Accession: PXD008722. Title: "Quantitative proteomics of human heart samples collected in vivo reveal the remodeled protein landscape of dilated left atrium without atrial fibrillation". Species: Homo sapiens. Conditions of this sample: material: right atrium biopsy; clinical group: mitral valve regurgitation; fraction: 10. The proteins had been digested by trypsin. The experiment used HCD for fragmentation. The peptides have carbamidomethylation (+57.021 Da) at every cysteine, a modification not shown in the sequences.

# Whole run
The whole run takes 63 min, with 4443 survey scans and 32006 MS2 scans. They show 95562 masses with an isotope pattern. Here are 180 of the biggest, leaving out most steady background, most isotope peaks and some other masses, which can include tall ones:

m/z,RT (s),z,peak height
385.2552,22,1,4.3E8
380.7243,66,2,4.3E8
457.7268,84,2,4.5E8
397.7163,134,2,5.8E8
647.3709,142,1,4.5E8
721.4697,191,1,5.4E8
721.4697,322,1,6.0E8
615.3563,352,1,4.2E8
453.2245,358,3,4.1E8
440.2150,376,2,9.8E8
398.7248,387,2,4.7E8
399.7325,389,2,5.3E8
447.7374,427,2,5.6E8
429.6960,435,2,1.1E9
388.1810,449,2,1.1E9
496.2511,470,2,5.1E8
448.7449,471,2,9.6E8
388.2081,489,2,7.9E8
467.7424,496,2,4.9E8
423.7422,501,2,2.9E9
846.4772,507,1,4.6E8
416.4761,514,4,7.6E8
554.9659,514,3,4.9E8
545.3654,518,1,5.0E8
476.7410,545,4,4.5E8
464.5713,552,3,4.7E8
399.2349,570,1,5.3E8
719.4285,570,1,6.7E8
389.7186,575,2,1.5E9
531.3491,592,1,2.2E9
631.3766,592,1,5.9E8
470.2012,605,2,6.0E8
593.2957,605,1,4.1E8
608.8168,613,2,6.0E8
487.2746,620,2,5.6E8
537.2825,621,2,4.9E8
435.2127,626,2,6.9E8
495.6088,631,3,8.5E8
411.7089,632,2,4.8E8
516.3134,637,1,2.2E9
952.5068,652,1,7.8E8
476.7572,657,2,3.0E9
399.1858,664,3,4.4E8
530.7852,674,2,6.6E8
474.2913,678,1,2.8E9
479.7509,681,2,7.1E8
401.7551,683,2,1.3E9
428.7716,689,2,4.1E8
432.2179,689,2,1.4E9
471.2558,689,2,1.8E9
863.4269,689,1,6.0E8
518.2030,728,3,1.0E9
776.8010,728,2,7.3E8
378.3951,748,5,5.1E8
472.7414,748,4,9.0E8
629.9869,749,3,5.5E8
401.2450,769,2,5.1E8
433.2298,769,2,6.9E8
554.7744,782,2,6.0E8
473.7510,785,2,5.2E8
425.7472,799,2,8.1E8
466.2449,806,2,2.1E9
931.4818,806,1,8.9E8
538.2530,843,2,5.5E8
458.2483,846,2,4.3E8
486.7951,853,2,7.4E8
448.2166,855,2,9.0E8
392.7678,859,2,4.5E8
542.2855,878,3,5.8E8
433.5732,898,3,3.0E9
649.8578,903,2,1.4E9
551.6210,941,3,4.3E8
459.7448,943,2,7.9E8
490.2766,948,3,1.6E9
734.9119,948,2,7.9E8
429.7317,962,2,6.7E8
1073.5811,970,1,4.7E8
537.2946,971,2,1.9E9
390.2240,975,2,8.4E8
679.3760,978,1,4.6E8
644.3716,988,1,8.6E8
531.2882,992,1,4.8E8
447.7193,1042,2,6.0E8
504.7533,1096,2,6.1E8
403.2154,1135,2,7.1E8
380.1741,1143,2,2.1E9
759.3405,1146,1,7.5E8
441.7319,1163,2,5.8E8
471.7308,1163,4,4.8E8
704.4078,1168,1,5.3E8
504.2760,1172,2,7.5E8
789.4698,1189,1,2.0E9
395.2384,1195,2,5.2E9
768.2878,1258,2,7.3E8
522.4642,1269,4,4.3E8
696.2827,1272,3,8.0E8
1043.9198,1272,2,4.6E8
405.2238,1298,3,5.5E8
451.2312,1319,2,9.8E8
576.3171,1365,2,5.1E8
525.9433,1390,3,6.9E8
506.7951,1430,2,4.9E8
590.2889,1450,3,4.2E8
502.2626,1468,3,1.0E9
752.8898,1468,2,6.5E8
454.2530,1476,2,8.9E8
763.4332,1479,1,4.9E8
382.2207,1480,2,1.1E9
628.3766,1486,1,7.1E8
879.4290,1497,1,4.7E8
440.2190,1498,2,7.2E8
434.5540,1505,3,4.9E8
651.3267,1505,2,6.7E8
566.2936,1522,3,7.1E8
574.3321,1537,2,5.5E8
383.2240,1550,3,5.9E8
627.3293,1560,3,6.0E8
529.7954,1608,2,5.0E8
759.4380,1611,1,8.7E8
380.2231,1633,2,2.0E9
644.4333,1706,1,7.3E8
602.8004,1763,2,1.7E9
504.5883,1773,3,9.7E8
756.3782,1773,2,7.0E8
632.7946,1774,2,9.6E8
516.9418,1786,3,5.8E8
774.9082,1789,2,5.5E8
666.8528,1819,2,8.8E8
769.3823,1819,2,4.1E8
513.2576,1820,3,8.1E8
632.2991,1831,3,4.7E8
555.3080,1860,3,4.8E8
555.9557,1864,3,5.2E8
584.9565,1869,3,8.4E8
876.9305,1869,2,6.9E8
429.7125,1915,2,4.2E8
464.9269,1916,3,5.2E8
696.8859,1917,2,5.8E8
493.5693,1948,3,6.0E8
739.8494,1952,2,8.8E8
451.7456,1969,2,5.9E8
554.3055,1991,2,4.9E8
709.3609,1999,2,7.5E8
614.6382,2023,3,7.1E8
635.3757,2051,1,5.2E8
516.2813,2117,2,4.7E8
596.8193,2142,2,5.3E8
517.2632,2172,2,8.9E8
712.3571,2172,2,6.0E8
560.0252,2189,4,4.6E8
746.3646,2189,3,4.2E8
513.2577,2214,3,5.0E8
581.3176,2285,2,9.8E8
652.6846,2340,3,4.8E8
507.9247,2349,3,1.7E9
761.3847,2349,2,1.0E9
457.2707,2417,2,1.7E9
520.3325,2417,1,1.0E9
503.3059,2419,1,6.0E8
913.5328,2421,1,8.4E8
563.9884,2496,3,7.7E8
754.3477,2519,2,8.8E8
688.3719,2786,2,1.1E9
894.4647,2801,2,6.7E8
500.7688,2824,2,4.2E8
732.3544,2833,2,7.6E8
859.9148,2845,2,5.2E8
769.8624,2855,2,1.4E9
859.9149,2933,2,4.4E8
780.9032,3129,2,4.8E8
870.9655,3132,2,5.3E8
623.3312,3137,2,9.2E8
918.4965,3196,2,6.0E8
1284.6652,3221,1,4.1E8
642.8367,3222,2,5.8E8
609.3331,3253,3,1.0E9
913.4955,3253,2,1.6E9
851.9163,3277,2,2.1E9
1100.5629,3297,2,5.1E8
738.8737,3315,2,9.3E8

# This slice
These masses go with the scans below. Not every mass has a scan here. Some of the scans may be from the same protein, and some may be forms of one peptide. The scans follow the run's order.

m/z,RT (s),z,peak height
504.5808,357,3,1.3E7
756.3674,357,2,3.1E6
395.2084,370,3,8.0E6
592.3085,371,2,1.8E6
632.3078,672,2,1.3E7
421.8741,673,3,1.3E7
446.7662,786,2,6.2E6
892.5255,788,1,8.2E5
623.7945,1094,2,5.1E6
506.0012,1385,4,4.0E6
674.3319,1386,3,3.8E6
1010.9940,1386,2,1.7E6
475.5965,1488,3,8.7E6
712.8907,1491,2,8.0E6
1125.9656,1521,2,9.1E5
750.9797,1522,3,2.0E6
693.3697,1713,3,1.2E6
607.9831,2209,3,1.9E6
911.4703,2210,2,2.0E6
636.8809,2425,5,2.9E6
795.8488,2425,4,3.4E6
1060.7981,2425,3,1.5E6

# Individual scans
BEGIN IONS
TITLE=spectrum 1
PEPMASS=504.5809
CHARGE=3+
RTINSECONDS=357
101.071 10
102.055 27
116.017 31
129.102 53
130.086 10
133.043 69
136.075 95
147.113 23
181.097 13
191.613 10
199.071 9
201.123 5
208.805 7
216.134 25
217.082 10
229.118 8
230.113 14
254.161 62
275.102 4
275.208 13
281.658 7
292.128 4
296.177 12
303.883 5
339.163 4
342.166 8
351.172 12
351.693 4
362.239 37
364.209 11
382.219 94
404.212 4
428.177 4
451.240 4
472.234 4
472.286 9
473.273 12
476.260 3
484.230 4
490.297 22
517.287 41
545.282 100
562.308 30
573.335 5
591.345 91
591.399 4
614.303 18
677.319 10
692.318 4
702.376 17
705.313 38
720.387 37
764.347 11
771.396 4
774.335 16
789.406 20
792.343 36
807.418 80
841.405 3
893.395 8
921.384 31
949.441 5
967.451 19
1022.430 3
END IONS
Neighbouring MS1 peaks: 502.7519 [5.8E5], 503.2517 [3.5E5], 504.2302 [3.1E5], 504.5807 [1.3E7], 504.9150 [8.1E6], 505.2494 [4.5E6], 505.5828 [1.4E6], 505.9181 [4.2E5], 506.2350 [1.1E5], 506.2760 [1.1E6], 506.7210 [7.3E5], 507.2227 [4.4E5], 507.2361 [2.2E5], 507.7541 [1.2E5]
Best match: RPQYCSETQSKK
Confidence: very strong, 99%
Could also be: n/a
Assigned peaks: 545.28 -> b4, 136.08 -> Y immonium, 382.22 -> b3, 591.35 -> y5, 807.42 -> y7, 133.04 -> C(cam) immonium, 254.16 -> b2, 129.10 -> y1-H2O, 517.29 -> a4, 705.31 -> b5, 362.24 -> y3, 720.39 -> y6, 792.34 -> b6, 921.38 -> b7, 102.06 -> E immonium, 216.13 -> int. SK, 147.11 -> y1, 490.30 -> y4, 789.41 -> y7-H2O, 967.45 -> y8, 702.38 -> y6-H2O, 774.34 -> b6-H2O, 230.11 -> int. TQ, 275.21 -> y2, 473.27 -> y4-NH3, 296.18 -> y5(2+), 764.35 -> a6, 364.21 -> b3-H2O, 217.08 -> int. SE, 130.09 -> y1-NH3, 101.07 -> Q immonium, 677.32 -> a5, 191.61 -> b3(2+), 199.07 -> int. SE-H2O, 472.29 -> y4-H2O, 893.40 -> a7, 573.34 -> y5-H2O, 949.44 -> y8-H2O, 292.13 -> int. QY, 404.21 -> y7(2+), 351.69 -> y6-H2O(2+), 484.23 -> y8(2+), 1022.43 -> b8

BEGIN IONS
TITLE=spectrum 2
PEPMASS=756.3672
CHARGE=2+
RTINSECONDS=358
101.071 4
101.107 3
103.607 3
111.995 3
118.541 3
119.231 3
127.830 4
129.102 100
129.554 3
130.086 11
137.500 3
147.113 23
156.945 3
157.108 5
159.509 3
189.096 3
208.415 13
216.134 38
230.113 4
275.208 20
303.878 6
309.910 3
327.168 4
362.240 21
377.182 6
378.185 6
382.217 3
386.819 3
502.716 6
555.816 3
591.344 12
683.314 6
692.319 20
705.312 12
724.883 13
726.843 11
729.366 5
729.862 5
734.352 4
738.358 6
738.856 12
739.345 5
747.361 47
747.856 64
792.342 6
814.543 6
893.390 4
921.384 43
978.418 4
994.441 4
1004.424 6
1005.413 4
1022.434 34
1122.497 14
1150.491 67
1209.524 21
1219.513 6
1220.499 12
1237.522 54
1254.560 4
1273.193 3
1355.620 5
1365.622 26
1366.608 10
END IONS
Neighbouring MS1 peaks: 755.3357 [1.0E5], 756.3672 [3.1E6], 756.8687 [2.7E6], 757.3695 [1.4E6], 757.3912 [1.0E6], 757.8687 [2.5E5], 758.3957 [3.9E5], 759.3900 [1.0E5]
The same neutral mass as scan 1, in a different charge state and at about the same time. Recurring here: that scan's b5, b6, b7, b8, y1, y2, y3 and y5.
Best match: RPQYCSETQSKK
Confidence: very strong, 99%
Could also be: n/a
Assigned peaks: 129.10 -> y1-H2O, 1150.49 -> b9, 747.86 -> parent-NH3(2+), 1237.52 -> b10, 747.36 -> parent-H2O(2+), 921.38 -> b7, 216.13 -> int. SK, 1022.43 -> b8, 1365.62 -> b11, 147.11 -> y1, 1209.52 -> a10, 362.24 -> y3, 275.21 -> y2, 1122.50 -> a9, 591.34 -> y5, 1220.50 -> b10-NH3, 705.31 -> b5, 130.09 -> y1-NH3, 1219.51 -> b10-H2O, 792.34 -> b6, 1004.42 -> b8-H2O, 683.31 -> b11(2+), 502.72 -> b8-H2O(2+), 1355.62 -> y11, 893.39 -> a7, 230.11 -> int. TQ, 101.07 -> Q immonium, 1005.41 -> b8-NH3, 994.44 -> a8, 382.22 -> b3, 101.11 -> K immonium

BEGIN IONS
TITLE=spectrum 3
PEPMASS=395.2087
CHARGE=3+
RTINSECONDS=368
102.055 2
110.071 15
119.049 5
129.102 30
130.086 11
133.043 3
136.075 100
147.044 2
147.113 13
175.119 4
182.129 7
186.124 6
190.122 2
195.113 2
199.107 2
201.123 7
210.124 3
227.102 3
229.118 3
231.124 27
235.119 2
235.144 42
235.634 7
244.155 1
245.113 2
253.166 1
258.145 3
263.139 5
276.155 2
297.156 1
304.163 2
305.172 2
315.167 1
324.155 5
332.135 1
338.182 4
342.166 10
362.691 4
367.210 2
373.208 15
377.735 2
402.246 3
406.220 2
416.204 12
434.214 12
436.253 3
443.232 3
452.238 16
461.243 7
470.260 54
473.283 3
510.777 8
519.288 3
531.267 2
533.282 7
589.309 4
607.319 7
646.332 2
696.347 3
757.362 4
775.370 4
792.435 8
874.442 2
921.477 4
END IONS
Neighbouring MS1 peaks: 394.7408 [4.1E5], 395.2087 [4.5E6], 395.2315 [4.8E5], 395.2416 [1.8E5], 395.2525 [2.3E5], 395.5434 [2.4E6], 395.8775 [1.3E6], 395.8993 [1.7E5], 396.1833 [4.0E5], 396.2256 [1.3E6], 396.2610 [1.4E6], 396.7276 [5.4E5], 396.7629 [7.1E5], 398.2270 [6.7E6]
Best match: YVEGKHPPEK
Confidence: very strong, 99%
Could also be: n/a
Assigned peaks: 136.08 -> Y immonium, 470.26 -> y4, 235.14 -> a2, 129.10 -> y1-H2O, 452.24 -> y8-H2O(2+), 110.07 -> H immonium, 373.21 -> y3, 147.11 -> y1, 130.09 -> y1-NH3, 510.78 -> y9(2+), 792.44 -> y7, 201.12 -> int. VE-CO, 461.24 -> y8(2+), 607.32 -> y5, 235.63 -> y4(2+), 186.12 -> int. GK, 263.14 -> b2, 324.16 -> int. PPE, 589.31 -> y5-H2O, 921.48 -> y8, 227.10 -> int. PE, 258.15 -> y2-H2O, 229.12 -> int. VE, 696.35 -> b6-H2O, 102.06 -> E immonium, 235.12 -> int. HP, 195.11 -> int. PP, 304.16 -> y5(2+), 276.16 -> y2, 199.11 -> int. PE-CO, 297.16 -> int. EGK-H2O, 315.17 -> int. EGK

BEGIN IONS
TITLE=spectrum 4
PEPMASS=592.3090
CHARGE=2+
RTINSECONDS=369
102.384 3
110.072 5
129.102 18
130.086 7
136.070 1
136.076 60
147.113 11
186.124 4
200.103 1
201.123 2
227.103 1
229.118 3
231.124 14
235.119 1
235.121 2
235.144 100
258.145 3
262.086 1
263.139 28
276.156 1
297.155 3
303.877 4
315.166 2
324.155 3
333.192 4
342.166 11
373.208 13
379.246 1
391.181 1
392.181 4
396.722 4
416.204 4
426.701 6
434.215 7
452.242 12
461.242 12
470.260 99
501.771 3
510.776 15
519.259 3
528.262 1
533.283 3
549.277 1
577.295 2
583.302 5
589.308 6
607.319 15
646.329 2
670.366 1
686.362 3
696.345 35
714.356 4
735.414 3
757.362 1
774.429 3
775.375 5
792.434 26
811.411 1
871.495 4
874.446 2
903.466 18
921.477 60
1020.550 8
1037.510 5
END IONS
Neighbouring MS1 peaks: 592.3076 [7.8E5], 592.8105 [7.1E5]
The same neutral mass as scan 3, in a different charge state and at about the same time. Recurring here: that scan's y2, y3, y4, y5, y7, y8, y8(2+) and y9(2+).
Best match: YVEGKHPPEK
Confidence: very strong, 99%
Could also be: n/a
Assigned peaks: 235.14 -> a2, 470.26 -> y4, 921.48 -> y8, 136.08 -> Y immonium, 696.35 -> b6-H2O, 263.14 -> b2, 792.43 -> y7, 903.47 -> y8-H2O, 129.10 -> y1-H2O, 607.32 -> y5, 510.78 -> y9(2+), 373.21 -> y3, 461.24 -> y8(2+), 147.11 -> y1, 1020.55 -> y9, 130.09 -> y1-NH3, 589.31 -> y5-H2O, 110.07 -> H immonium, 1037.51 -> b9, 583.30 -> parent-H2O(2+), 392.18 -> b3, 714.36 -> b6, 396.72 -> y7(2+), 186.12 -> int. GK, 297.16 -> int. EGK-H2O, 735.41 -> y6, 258.15 -> y2-H2O, 229.12 -> int. VE, 501.77 -> y9-H2O(2+), 519.26 -> b9(2+), 774.43 -> y7-H2O, 686.36 -> a6, 324.16 -> int. PPE, 201.12 -> int. VE-CO, 315.17 -> int. EGK, 577.30 -> b5, 235.12 -> int. HP, 811.41 -> b7, 276.16 -> y2, 227.10 -> int. PE

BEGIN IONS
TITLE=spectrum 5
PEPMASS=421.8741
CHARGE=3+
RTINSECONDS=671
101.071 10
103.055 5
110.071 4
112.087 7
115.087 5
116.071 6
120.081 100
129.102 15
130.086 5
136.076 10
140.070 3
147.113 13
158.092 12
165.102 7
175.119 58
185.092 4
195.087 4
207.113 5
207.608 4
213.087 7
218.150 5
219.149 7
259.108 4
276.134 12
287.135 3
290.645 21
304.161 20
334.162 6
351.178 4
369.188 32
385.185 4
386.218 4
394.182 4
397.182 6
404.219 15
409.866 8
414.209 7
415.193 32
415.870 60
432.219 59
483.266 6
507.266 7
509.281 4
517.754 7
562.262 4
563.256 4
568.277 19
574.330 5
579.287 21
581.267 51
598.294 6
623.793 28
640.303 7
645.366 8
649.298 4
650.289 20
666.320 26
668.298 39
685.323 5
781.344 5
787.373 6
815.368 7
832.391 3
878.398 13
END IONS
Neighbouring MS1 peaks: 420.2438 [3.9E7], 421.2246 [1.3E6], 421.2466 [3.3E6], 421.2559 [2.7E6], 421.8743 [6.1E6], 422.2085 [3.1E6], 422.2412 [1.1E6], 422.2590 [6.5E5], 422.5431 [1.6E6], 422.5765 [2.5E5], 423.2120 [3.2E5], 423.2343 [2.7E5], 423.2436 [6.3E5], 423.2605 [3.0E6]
Best match: QTRPDSFQER
Confidence: very strong, 99%
Could also be: n/a
Assigned peaks: 120.08 -> F immonium, 415.87 -> parent-H2O(3+), 432.22 -> y3, 175.12 -> y1, 581.27 -> b5-NH3, 668.30 -> b6-NH3, 415.19 -> y3-NH3, 369.19 -> b3-NH3, 666.32 -> y5, 290.65 -> b5-H2O(2+), 579.29 -> y4, 304.16 -> y2, 568.28 -> y9(2+), 878.40 -> y7, 158.09 -> y1-NH3, 276.13 -> int. FQ, 101.07 -> a1, 517.75 -> y8(2+), 414.21 -> y3-H2O, 112.09 -> R-NH3 immonium, 213.09 -> b2-NH3, 815.37 -> b7-NH3, 598.29 -> b5, 334.16 -> b6-H2O(2+), 483.27 -> b4, 781.34 -> y6, 685.32 -> b6, 562.26 -> y4-NH3, 649.30 -> y5-NH3, 207.61 -> y3-H2O(2+), 386.22 -> b3, 287.14 -> y2-NH3, 832.39 -> b7

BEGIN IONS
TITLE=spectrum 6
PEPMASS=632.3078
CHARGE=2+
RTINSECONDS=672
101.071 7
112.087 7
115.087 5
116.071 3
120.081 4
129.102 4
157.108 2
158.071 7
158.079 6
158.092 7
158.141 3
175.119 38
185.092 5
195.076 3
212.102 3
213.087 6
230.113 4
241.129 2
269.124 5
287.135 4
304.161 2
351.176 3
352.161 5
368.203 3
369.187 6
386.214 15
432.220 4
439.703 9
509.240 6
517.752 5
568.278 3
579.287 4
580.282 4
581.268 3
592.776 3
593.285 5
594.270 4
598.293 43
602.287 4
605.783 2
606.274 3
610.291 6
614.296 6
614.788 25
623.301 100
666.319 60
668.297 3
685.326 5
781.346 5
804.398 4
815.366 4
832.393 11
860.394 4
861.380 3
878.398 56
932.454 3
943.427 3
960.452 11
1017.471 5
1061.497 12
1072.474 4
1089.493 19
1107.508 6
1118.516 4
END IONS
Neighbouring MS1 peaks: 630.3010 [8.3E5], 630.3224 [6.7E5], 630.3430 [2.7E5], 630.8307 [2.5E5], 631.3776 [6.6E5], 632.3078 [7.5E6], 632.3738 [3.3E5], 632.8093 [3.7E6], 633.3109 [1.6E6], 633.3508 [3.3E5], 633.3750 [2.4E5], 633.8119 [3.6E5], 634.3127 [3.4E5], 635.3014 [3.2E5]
The same neutral mass as scan 5, at another charge and at about the same time. The peaks in common include scan 5's y2, y3, y4, y5, y6, y7, y8(2+) and y9(2+).
Best match: QTRPDSFQER
Confidence: very strong, 99%
Could also be: n/a
Assigned peaks: 623.30 -> parent-H2O(2+), 666.32 -> y5, 878.40 -> y7, 598.29 -> b5, 175.12 -> y1, 1089.49 -> b9, 386.21 -> b3, 1061.50 -> a9, 832.39 -> b7, 960.45 -> b8, 439.70 -> y7(2+), 112.09 -> R-NH3 immonium, 158.09 -> y1-NH3, 101.07 -> a1, 509.24 -> y8-NH3(2+), 213.09 -> b2-NH3, 369.19 -> b3-NH3, 517.75 -> y8(2+), 781.35 -> y6, 1017.47 -> y8-NH3, 685.33 -> b6, 804.40 -> a7, 287.14 -> y2-NH3, 815.37 -> b7-NH3, 432.22 -> y3, 1072.47 -> b9-NH3, 580.28 -> b5-H2O, 230.11 -> b2, 120.08 -> F immonium, 579.29 -> y4, 860.39 -> y7-H2O, 1118.52 -> y9-NH3, 668.30 -> b6-NH3, 568.28 -> y9(2+), 932.45 -> a8, 368.20 -> b3-H2O, 861.38 -> y7-NH3, 581.27 -> b5-NH3, 212.10 -> b2-H2O, 943.43 -> b8-NH3, 304.16 -> y2, 157.11 -> y1-H2O

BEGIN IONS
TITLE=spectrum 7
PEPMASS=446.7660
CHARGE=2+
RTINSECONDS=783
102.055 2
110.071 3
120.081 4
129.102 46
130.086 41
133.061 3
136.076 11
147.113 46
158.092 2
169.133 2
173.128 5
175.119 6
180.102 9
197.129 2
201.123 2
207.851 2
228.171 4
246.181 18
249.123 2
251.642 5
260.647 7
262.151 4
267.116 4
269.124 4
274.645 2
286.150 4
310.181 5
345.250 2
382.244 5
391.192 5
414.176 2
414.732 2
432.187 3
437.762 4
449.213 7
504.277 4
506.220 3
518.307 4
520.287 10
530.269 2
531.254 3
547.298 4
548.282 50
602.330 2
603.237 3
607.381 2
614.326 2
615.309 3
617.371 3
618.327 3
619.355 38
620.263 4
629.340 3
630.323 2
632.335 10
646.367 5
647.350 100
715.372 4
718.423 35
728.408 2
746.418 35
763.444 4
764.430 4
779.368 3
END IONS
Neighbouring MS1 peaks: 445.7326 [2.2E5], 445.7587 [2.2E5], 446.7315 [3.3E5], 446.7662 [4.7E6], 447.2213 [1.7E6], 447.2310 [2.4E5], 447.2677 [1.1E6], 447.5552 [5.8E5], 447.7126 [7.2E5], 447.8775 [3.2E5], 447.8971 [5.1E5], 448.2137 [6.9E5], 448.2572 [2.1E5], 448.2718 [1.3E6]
Best match: ERYVVVK
Confidence: very strong, 99%
Could also be: n/a
Assigned peaks: 647.35 -> b5, 548.28 -> b4, 147.11 -> y1, 129.10 -> y1-H2O, 130.09 -> y1-NH3, 619.36 -> a5, 746.42 -> b6, 718.42 -> a6, 246.18 -> y2, 136.08 -> Y immonium, 520.29 -> a4, 449.21 -> b3, 382.24 -> y6(2+), 228.17 -> y2-H2O, 286.15 -> b2, 269.12 -> b2-NH3, 518.31 -> int. RYVV, 437.76 -> parent-H2O(2+), 531.25 -> b4-NH3, 629.34 -> b5-H2O, 432.19 -> b3-NH3, 345.25 -> y3, 630.32 -> b5-NH3, 102.06 -> a1, 274.65 -> b4(2+), 607.38 -> y5, 728.41 -> b6-H2O, 530.27 -> b4-H2O

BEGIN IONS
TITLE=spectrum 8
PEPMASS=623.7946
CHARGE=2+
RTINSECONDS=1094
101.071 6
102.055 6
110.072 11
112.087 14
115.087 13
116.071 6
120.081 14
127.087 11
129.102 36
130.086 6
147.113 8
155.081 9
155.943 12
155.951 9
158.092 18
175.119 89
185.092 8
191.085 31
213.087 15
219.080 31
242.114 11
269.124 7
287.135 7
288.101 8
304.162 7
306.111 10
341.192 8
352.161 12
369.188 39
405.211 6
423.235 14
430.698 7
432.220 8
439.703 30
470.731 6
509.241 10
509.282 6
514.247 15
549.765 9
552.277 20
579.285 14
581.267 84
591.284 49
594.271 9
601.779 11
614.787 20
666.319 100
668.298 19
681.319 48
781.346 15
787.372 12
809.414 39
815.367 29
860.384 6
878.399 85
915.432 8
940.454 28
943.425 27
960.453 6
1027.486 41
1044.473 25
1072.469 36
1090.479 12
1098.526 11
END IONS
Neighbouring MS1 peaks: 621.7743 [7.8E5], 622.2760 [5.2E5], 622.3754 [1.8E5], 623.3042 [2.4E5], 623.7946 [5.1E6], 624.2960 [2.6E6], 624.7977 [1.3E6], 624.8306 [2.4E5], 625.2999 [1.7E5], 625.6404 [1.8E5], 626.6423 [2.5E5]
Relative to scan 5, this peptide measures about 17.03 Da lighter. Recurring here: that scan's y1, y2, y3, y4, y5, y6 and y7. Moved by the same mass: scan 5's b3 to 369.19, b5 to 581.27, b6 to 668.30, b7 to 815.37.
Best match: [-17.0265]-QTRPDSFQER
Confidence: very strong, 99%
Could also be: n/a
Assigned peaks: 666.32 -> y5, 175.12 -> y1, 878.40 -> y7, 581.27 -> b5, 369.19 -> b3, 1072.47 -> b9, 439.70 -> y7(2+), 815.37 -> b7, 943.43 -> b8, 1044.47 -> a9, 614.79 -> parent-H2O(2+), 668.30 -> b6, 158.09 -> y1-NH3, 781.35 -> y6, 213.09 -> b2, 120.08 -> F immonium, 112.09 -> R-NH3 immonium, 579.29 -> y4, 352.16 -> b3-NH3, 787.37 -> a7, 509.24 -> y8-NH3(2+), 432.22 -> y3, 185.09 -> a2, 915.43 -> a8, 341.19 -> a3, 430.70 -> y7-H2O(2+), 287.14 -> y2-NH3, 304.16 -> y2, 101.07 -> Q immonium, 860.38 -> y7-H2O, 102.06 -> E immonium

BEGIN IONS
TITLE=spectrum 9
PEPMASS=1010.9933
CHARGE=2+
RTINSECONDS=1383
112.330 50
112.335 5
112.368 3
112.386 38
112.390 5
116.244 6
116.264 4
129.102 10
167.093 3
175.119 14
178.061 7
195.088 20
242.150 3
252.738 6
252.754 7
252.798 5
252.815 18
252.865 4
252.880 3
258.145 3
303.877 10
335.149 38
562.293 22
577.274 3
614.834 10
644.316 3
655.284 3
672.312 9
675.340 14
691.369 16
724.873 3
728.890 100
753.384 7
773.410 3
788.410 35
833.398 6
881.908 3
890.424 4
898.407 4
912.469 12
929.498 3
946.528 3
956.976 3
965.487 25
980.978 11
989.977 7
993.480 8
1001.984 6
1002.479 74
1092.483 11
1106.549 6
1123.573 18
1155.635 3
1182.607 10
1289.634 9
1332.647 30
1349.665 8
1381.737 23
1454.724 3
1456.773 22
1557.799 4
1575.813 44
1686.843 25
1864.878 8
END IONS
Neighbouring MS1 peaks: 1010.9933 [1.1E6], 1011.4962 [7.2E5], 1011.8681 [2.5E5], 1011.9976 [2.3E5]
Best match: LQNCGVPEGHPVRLECR
Confidence: very strong, 99%
Could also be: n/a
Assigned peaks: 1002.48 -> parent-NH3(2+), 335.15 -> y2, 1332.65 -> y11-NH3, 1686.84 -> b15, 562.29 -> y9(2+), 1123.57 -> y9, 175.12 -> y1, 675.34 -> y11(2+), 912.47 -> y7-NH3, 1092.48 -> b10, 672.31 -> b6, 1349.67 -> y11, 753.38 -> y13(2+), 1001.98 -> parent-H2O(2+), 1106.55 -> y9-NH3, 833.40 -> y14(2+), 898.41 -> b8, 890.42 -> y15(2+), 1557.80 -> b14, 644.32 -> a6, 929.50 -> y7, 655.28 -> b6-NH3, 242.15 -> b2, 881.91 -> y15-NH3(2+), 724.87 -> y12(2+), 577.27 -> y4

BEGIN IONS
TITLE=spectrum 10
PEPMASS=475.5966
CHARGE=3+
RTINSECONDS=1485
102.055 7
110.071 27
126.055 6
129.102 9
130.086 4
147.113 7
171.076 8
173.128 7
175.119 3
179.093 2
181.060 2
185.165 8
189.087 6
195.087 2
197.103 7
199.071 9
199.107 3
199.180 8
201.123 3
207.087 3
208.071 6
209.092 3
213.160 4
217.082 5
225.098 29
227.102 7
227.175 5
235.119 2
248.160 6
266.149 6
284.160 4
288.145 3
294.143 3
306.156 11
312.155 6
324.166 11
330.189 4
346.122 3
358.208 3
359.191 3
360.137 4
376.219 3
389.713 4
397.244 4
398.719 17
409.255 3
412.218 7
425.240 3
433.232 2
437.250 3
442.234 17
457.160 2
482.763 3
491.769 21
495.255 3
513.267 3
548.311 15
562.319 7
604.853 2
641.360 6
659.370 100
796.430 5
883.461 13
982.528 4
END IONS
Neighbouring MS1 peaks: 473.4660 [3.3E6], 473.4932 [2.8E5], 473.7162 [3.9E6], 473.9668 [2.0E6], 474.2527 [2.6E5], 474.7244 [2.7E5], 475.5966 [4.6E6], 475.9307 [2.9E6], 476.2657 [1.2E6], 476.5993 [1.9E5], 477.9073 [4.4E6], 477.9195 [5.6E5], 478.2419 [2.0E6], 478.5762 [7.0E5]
Best match: ESLLVSHPSVQTK
Confidence: very strong, 99%
Could also be: n/a
Assigned peaks: 659.37 -> y6, 225.10 -> int. SH, 110.07 -> H immonium, 491.77 -> y9(2+), 398.72 -> y7(2+), 442.23 -> y8(2+), 548.31 -> y10(2+), 883.46 -> y8, 306.16 -> int. VSH-H2O, 324.17 -> int. VSH, 129.10 -> y1-H2O, 199.07 -> b2-H2O, 199.18 -> int. LL-CO, 185.17 -> int. LV-CO, 412.22 -> int. PSVQ, 102.06 -> a1, 197.10 -> int. SH-CO, 173.13 -> int. SL-CO, 562.32 -> y5, 147.11 -> y1, 248.16 -> y2, 312.16 -> b3-H2O, 266.15 -> int. PSV-H2O, 641.36 -> y6-H2O, 189.09 -> a2, 796.43 -> y7, 227.18 -> int. LL, 217.08 -> b2, 130.09 -> y1-NH3, 330.19 -> y6(2+), 284.16 -> int. PSV, 389.71 -> y7-H2O(2+), 982.53 -> y9, 213.16 -> int. LV, 425.24 -> b4-H2O, 376.22 -> y3, 437.25 -> int. LVSH, 513.27 -> int. PSVQT, 359.19 -> y3-NH3, 358.21 -> y3-H2O, 201.12 -> int. SL, 482.76 -> y9-H2O(2+), 207.09 -> int. SH-H2O, 433.23 -> y8-H2O(2+), 604.85 -> y11(2+), 235.12 -> int. HP

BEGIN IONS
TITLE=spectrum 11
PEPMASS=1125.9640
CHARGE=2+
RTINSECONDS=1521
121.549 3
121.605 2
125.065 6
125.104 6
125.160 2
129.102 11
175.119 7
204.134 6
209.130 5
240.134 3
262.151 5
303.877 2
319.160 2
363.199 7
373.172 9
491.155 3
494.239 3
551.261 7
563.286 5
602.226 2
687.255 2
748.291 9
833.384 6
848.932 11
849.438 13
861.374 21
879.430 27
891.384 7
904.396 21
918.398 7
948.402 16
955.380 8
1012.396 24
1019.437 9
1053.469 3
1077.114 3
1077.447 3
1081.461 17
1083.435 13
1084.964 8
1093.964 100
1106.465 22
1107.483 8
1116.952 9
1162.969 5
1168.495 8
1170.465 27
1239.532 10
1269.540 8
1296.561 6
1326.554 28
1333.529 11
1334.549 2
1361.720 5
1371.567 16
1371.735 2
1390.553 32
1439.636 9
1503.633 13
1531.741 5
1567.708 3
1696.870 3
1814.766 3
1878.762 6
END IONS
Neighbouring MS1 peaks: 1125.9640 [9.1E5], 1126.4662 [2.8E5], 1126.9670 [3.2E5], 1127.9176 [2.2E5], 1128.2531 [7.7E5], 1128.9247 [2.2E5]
Best match: KEDSCQLGYSAGPCM[+15.9949]GMTSR
Confidence: very strong, 99%
Could also be: n/a
Assigned peaks: 1093.96 -> parent-CH4SO(2+), 1390.55 -> y13, 1326.55 -> y13-CH4SO, 1170.47 -> y11, 1012.40 -> y9, 1106.47 -> y11-CH4SO, 861.37 -> b7, 1081.46 -> b9, 948.40 -> y9-CH4SO, 1083.44 -> y10, 1503.63 -> y14, 1333.53 -> y12, 1239.53 -> b11, 1116.95 -> parent-H2O(2+), 373.17 -> b3, 748.29 -> b6, 1439.64 -> y14-CH4SO, 1019.44 -> y10-CH4SO, 955.38 -> y8, 1168.50 -> b10, 1269.54 -> y12-CH4SO, 891.38 -> y8-CH4SO, 918.40 -> b8, 175.12 -> y1, 363.20 -> y3, 551.26 -> y5, 833.38 -> a7, 1878.76 -> y17, 1296.56 -> b12, 262.15 -> y2, 1053.47 -> a9, 240.13 -> b2-H2O, 1567.71 -> y15-CH4SO, 494.24 -> y4, 1814.77 -> y17-CH4SO, 491.16 -> int. DSCQ, 602.23 -> b5-H2O

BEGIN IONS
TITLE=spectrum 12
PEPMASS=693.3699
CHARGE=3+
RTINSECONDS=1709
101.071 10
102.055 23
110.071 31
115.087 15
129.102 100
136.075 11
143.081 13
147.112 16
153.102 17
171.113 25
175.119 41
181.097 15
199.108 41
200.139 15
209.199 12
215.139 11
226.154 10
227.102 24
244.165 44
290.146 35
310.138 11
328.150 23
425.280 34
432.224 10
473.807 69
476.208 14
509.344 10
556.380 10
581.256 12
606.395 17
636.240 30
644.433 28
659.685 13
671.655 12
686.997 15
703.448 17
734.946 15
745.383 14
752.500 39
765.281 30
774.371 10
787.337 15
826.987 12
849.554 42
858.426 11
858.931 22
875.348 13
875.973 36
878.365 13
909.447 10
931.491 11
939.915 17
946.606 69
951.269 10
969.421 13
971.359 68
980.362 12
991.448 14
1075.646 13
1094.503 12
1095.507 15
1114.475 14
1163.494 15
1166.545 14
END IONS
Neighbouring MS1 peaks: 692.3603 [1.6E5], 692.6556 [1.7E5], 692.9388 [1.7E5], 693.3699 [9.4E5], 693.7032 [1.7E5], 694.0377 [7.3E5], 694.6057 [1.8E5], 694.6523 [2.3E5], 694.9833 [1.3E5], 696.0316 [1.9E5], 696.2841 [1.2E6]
Best match: TPEPSS[+79.9663]PVKEPPPVLAKPK
Confidence: strong, 95%
Could also be: n/a
Assigned peaks: 129.10 -> y1-H2O, 946.61 -> y9, 473.81 -> y9(2+), 244.17 -> y2, 849.55 -> y8, 199.11 -> b2, 752.50 -> y7, 875.97 -> y16(2+), 425.28 -> y8(2+), 171.11 -> a2, 227.10 -> int. PE, 102.06 -> E immonium, 328.15 -> b3, 606.40 -> int. PPVLAK, 147.11 -> y1, 181.10 -> b2-H2O, 734.95 -> y14-H3PO4(2+), 200.14 -> int. AK, 1114.48 -> b10-H2O, 659.69 -> y18(3+), 1075.65 -> y10, 875.35 -> b8, 581.26 -> b6-H3PO4, 826.99 -> y16-H3PO4(2+), 310.14 -> b3-H2O, 931.49 -> y17-H2O(2+), 226.15 -> y2-H2O, 556.38 -> y5, 509.34 -> int. PVLAK, 909.45 -> b17-NH3(2+)

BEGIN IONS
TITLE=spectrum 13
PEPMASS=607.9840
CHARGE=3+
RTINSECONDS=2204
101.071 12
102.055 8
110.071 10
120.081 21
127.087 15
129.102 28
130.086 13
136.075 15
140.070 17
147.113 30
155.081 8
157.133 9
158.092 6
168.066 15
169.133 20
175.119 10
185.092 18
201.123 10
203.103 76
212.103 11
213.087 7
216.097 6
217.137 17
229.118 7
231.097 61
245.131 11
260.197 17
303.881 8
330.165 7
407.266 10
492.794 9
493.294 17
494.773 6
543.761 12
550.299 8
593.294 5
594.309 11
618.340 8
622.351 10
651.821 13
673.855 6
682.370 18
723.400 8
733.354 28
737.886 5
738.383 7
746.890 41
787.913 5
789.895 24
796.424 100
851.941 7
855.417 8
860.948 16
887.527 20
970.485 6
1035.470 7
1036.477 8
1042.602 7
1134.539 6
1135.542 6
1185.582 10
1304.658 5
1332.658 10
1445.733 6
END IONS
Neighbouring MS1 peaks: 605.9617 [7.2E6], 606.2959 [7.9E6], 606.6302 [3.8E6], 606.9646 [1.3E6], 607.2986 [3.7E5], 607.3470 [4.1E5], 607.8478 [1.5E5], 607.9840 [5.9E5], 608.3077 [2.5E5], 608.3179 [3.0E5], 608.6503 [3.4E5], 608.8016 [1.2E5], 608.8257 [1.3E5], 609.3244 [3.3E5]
Best match: TEVEQQRDLTSQFLK
Confidence: very strong, 99%
Could also be: n/a
Assigned peaks: 796.42 -> y13(2+), 203.10 -> a2, 231.10 -> b2, 746.89 -> y12(2+), 147.11 -> y1, 129.10 -> y1-H2O, 120.08 -> F immonium, 682.37 -> y11(2+), 260.20 -> y2, 860.95 -> y14(2+), 130.09 -> y1-NH3, 101.07 -> Q immonium, 201.12 -> int. EV-CO, 407.27 -> y3, 622.35 -> y5, 102.06 -> E immonium, 723.40 -> y6, 618.34 -> y10(2+), 330.17 -> b3, 229.12 -> int. EV, 851.94 -> y14-H2O(2+), 738.38 -> y12-NH3(2+), 213.09 -> b2-H2O, 673.86 -> y11-NH3(2+), 216.10 -> int. SQ, 737.89 -> y12-H2O(2+), 787.91 -> y13-NH3(2+)

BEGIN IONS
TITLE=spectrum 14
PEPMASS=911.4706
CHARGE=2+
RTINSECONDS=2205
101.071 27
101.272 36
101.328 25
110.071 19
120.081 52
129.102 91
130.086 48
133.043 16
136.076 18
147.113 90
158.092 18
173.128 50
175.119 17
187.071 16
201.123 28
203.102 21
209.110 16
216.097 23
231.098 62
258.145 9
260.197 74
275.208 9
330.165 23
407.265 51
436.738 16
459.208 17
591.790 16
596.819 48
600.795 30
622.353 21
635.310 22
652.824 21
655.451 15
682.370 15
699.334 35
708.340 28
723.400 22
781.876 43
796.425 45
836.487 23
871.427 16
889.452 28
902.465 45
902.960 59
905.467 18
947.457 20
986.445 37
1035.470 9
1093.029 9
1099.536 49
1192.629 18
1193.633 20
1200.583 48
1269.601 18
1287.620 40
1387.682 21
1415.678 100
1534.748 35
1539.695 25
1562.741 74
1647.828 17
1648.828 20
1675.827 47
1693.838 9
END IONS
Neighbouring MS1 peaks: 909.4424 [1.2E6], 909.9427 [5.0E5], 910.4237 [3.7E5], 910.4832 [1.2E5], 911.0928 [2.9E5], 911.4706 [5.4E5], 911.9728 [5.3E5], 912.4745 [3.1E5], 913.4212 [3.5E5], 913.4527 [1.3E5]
Same neutral mass as scan 13, at another charge and at about the same time. The peaks in common include scan 13's b3, y1, y2, y3, y5, y6, y11(2+) and y13(2+).
Best match: TEVEQQRDLTSQFLK
Confidence: very strong, 99%
Could also be: n/a
Assigned peaks: 1415.68 -> b12, 129.10 -> y1-H2O, 147.11 -> y1, 260.20 -> y2, 1562.74 -> b13, 231.10 -> b2, 902.96 -> parent-NH3(2+), 120.08 -> F immonium, 407.27 -> y3, 1099.54 -> b9, 1200.58 -> b10, 130.09 -> y1-NH3, 1675.83 -> b14, 796.43 -> y13(2+), 902.47 -> parent-H2O(2+), 781.88 -> b13(2+), 1287.62 -> b11, 986.45 -> b8, 1534.75 -> a13, 699.33 -> b12-H2O(2+), 600.80 -> b10(2+), 708.34 -> b12(2+), 101.07 -> Q immonium, 216.10 -> int. SQ, 330.17 -> b3, 836.49 -> y7, 723.40 -> y6, 635.31 -> b11-H2O(2+), 1387.68 -> a12, 203.10 -> a2, 622.35 -> y5, 1648.83 -> a14 13C, 1269.60 -> b11-H2O, 1647.83 -> a14, 459.21 -> b4, 871.43 -> b7, 591.79 -> b10-H2O(2+), 682.37 -> y11(2+)

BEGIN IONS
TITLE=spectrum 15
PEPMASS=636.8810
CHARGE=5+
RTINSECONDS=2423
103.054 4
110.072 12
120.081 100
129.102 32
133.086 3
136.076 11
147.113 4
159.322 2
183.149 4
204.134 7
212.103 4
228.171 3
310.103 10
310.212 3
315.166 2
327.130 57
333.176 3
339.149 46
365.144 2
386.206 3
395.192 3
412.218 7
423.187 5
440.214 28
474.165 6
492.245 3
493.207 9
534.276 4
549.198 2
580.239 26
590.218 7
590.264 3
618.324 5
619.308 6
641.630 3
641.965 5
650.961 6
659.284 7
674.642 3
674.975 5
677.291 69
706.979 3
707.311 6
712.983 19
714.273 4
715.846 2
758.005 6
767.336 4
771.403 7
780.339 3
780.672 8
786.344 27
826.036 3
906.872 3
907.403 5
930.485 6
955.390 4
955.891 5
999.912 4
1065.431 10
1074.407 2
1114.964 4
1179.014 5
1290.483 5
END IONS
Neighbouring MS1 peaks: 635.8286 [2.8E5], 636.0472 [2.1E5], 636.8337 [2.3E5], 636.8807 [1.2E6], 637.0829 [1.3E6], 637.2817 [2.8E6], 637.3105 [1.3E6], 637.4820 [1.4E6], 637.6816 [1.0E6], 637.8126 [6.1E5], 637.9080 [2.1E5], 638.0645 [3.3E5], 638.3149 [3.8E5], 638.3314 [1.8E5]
Best match: KVMWNTAVHSEFMHDHADYGFPSCEGK
Confidence: very strong, 99%
Could also be: n/a
Assigned peaks: 120.08 -> F immonium, 677.29 -> y6, 339.15 -> y6(2+), 129.10 -> y1-H2O, 786.34 -> b20(3+), 580.24 -> y5, 712.98 -> b18(3+), 110.07 -> H immonium, 136.08 -> Y immonium, 493.21 -> y4, 659.28 -> y6-H2O, 204.13 -> y2, 930.49 -> b8, 650.96 -> b16(3+), 474.17 -> int. PSCE, 907.40 -> b15(2+), 674.98 -> b17(3+) 13C, 1179.01 -> b20(2+), 534.28 -> b9(2+), 767.34 -> b19(3+), 147.11 -> y1, 674.64 -> b17(3+), 228.17 -> b2, 333.18 -> y3, 386.21 -> int. NTAV, 715.85 -> b12(2+), 315.17 -> y3-H2O

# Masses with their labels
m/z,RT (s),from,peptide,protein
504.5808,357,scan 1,RPQYCSETQSKK,MYPN
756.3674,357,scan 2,RPQYCSETQSKK,MYPN
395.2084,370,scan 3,YVEGKHPPEK,HSPA12A
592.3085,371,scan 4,YVEGKHPPEK,HSPA12A
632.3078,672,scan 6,QTRPDSFQER,MYPN
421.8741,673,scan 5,QTRPDSFQER,MYPN
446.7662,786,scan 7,ERYVVVK,NIBAN1
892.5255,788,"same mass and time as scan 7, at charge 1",ERYVVVK,NIBAN1
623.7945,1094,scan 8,[-17.0265]-QTRPDSFQER,MYPN
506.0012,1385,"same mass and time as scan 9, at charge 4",LQNCGVPEGHPVRLECR,MYPN
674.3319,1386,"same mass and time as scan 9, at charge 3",LQNCGVPEGHPVRLECR,MYPN
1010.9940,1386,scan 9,LQNCGVPEGHPVRLECR,MYPN
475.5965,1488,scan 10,ESLLVSHPSVQTK,MYPN
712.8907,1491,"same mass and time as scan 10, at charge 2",ESLLVSHPSVQTK,MYPN
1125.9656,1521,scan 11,KEDSCQLGYSAGPCM[+15.9949]GMTSR,AMBP
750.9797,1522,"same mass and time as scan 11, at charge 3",KEDSCQLGYSAGPCM[+15.9949]GMTSR,AMBP
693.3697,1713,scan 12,TPEPSS[+79.9663]PVKEPPPVLAKPK,MYPN
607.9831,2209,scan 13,TEVEQQRDLTSQFLK,NIBAN1
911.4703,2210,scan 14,TEVEQQRDLTSQFLK,NIBAN1
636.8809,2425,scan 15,KVMWNTAVHSEFMHDHADYGFPSCEGK,GSR
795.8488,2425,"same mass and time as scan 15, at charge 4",KVMWNTAVHSEFMHDHADYGFPSCEGK,GSR
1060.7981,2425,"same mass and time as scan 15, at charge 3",KVMWNTAVHSEFMHDHADYGFPSCEGK,GSR

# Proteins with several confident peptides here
- Scans 1, 2, 5, 6, 8, 9, 10 and 12: 5 peptides of Myopalladin (MYPN, Q86TC9). These scans cover residues 137-148, 622-631, 639-657, 761-773 and 1178-1194 of its 1320 residues.
- Scans 7, 13 and 14: 2 peptides of Protein Niban 1 (NIBAN1, Q9BZQ8). These scans cover residues 46-60 and 88-94 of its 928 residues.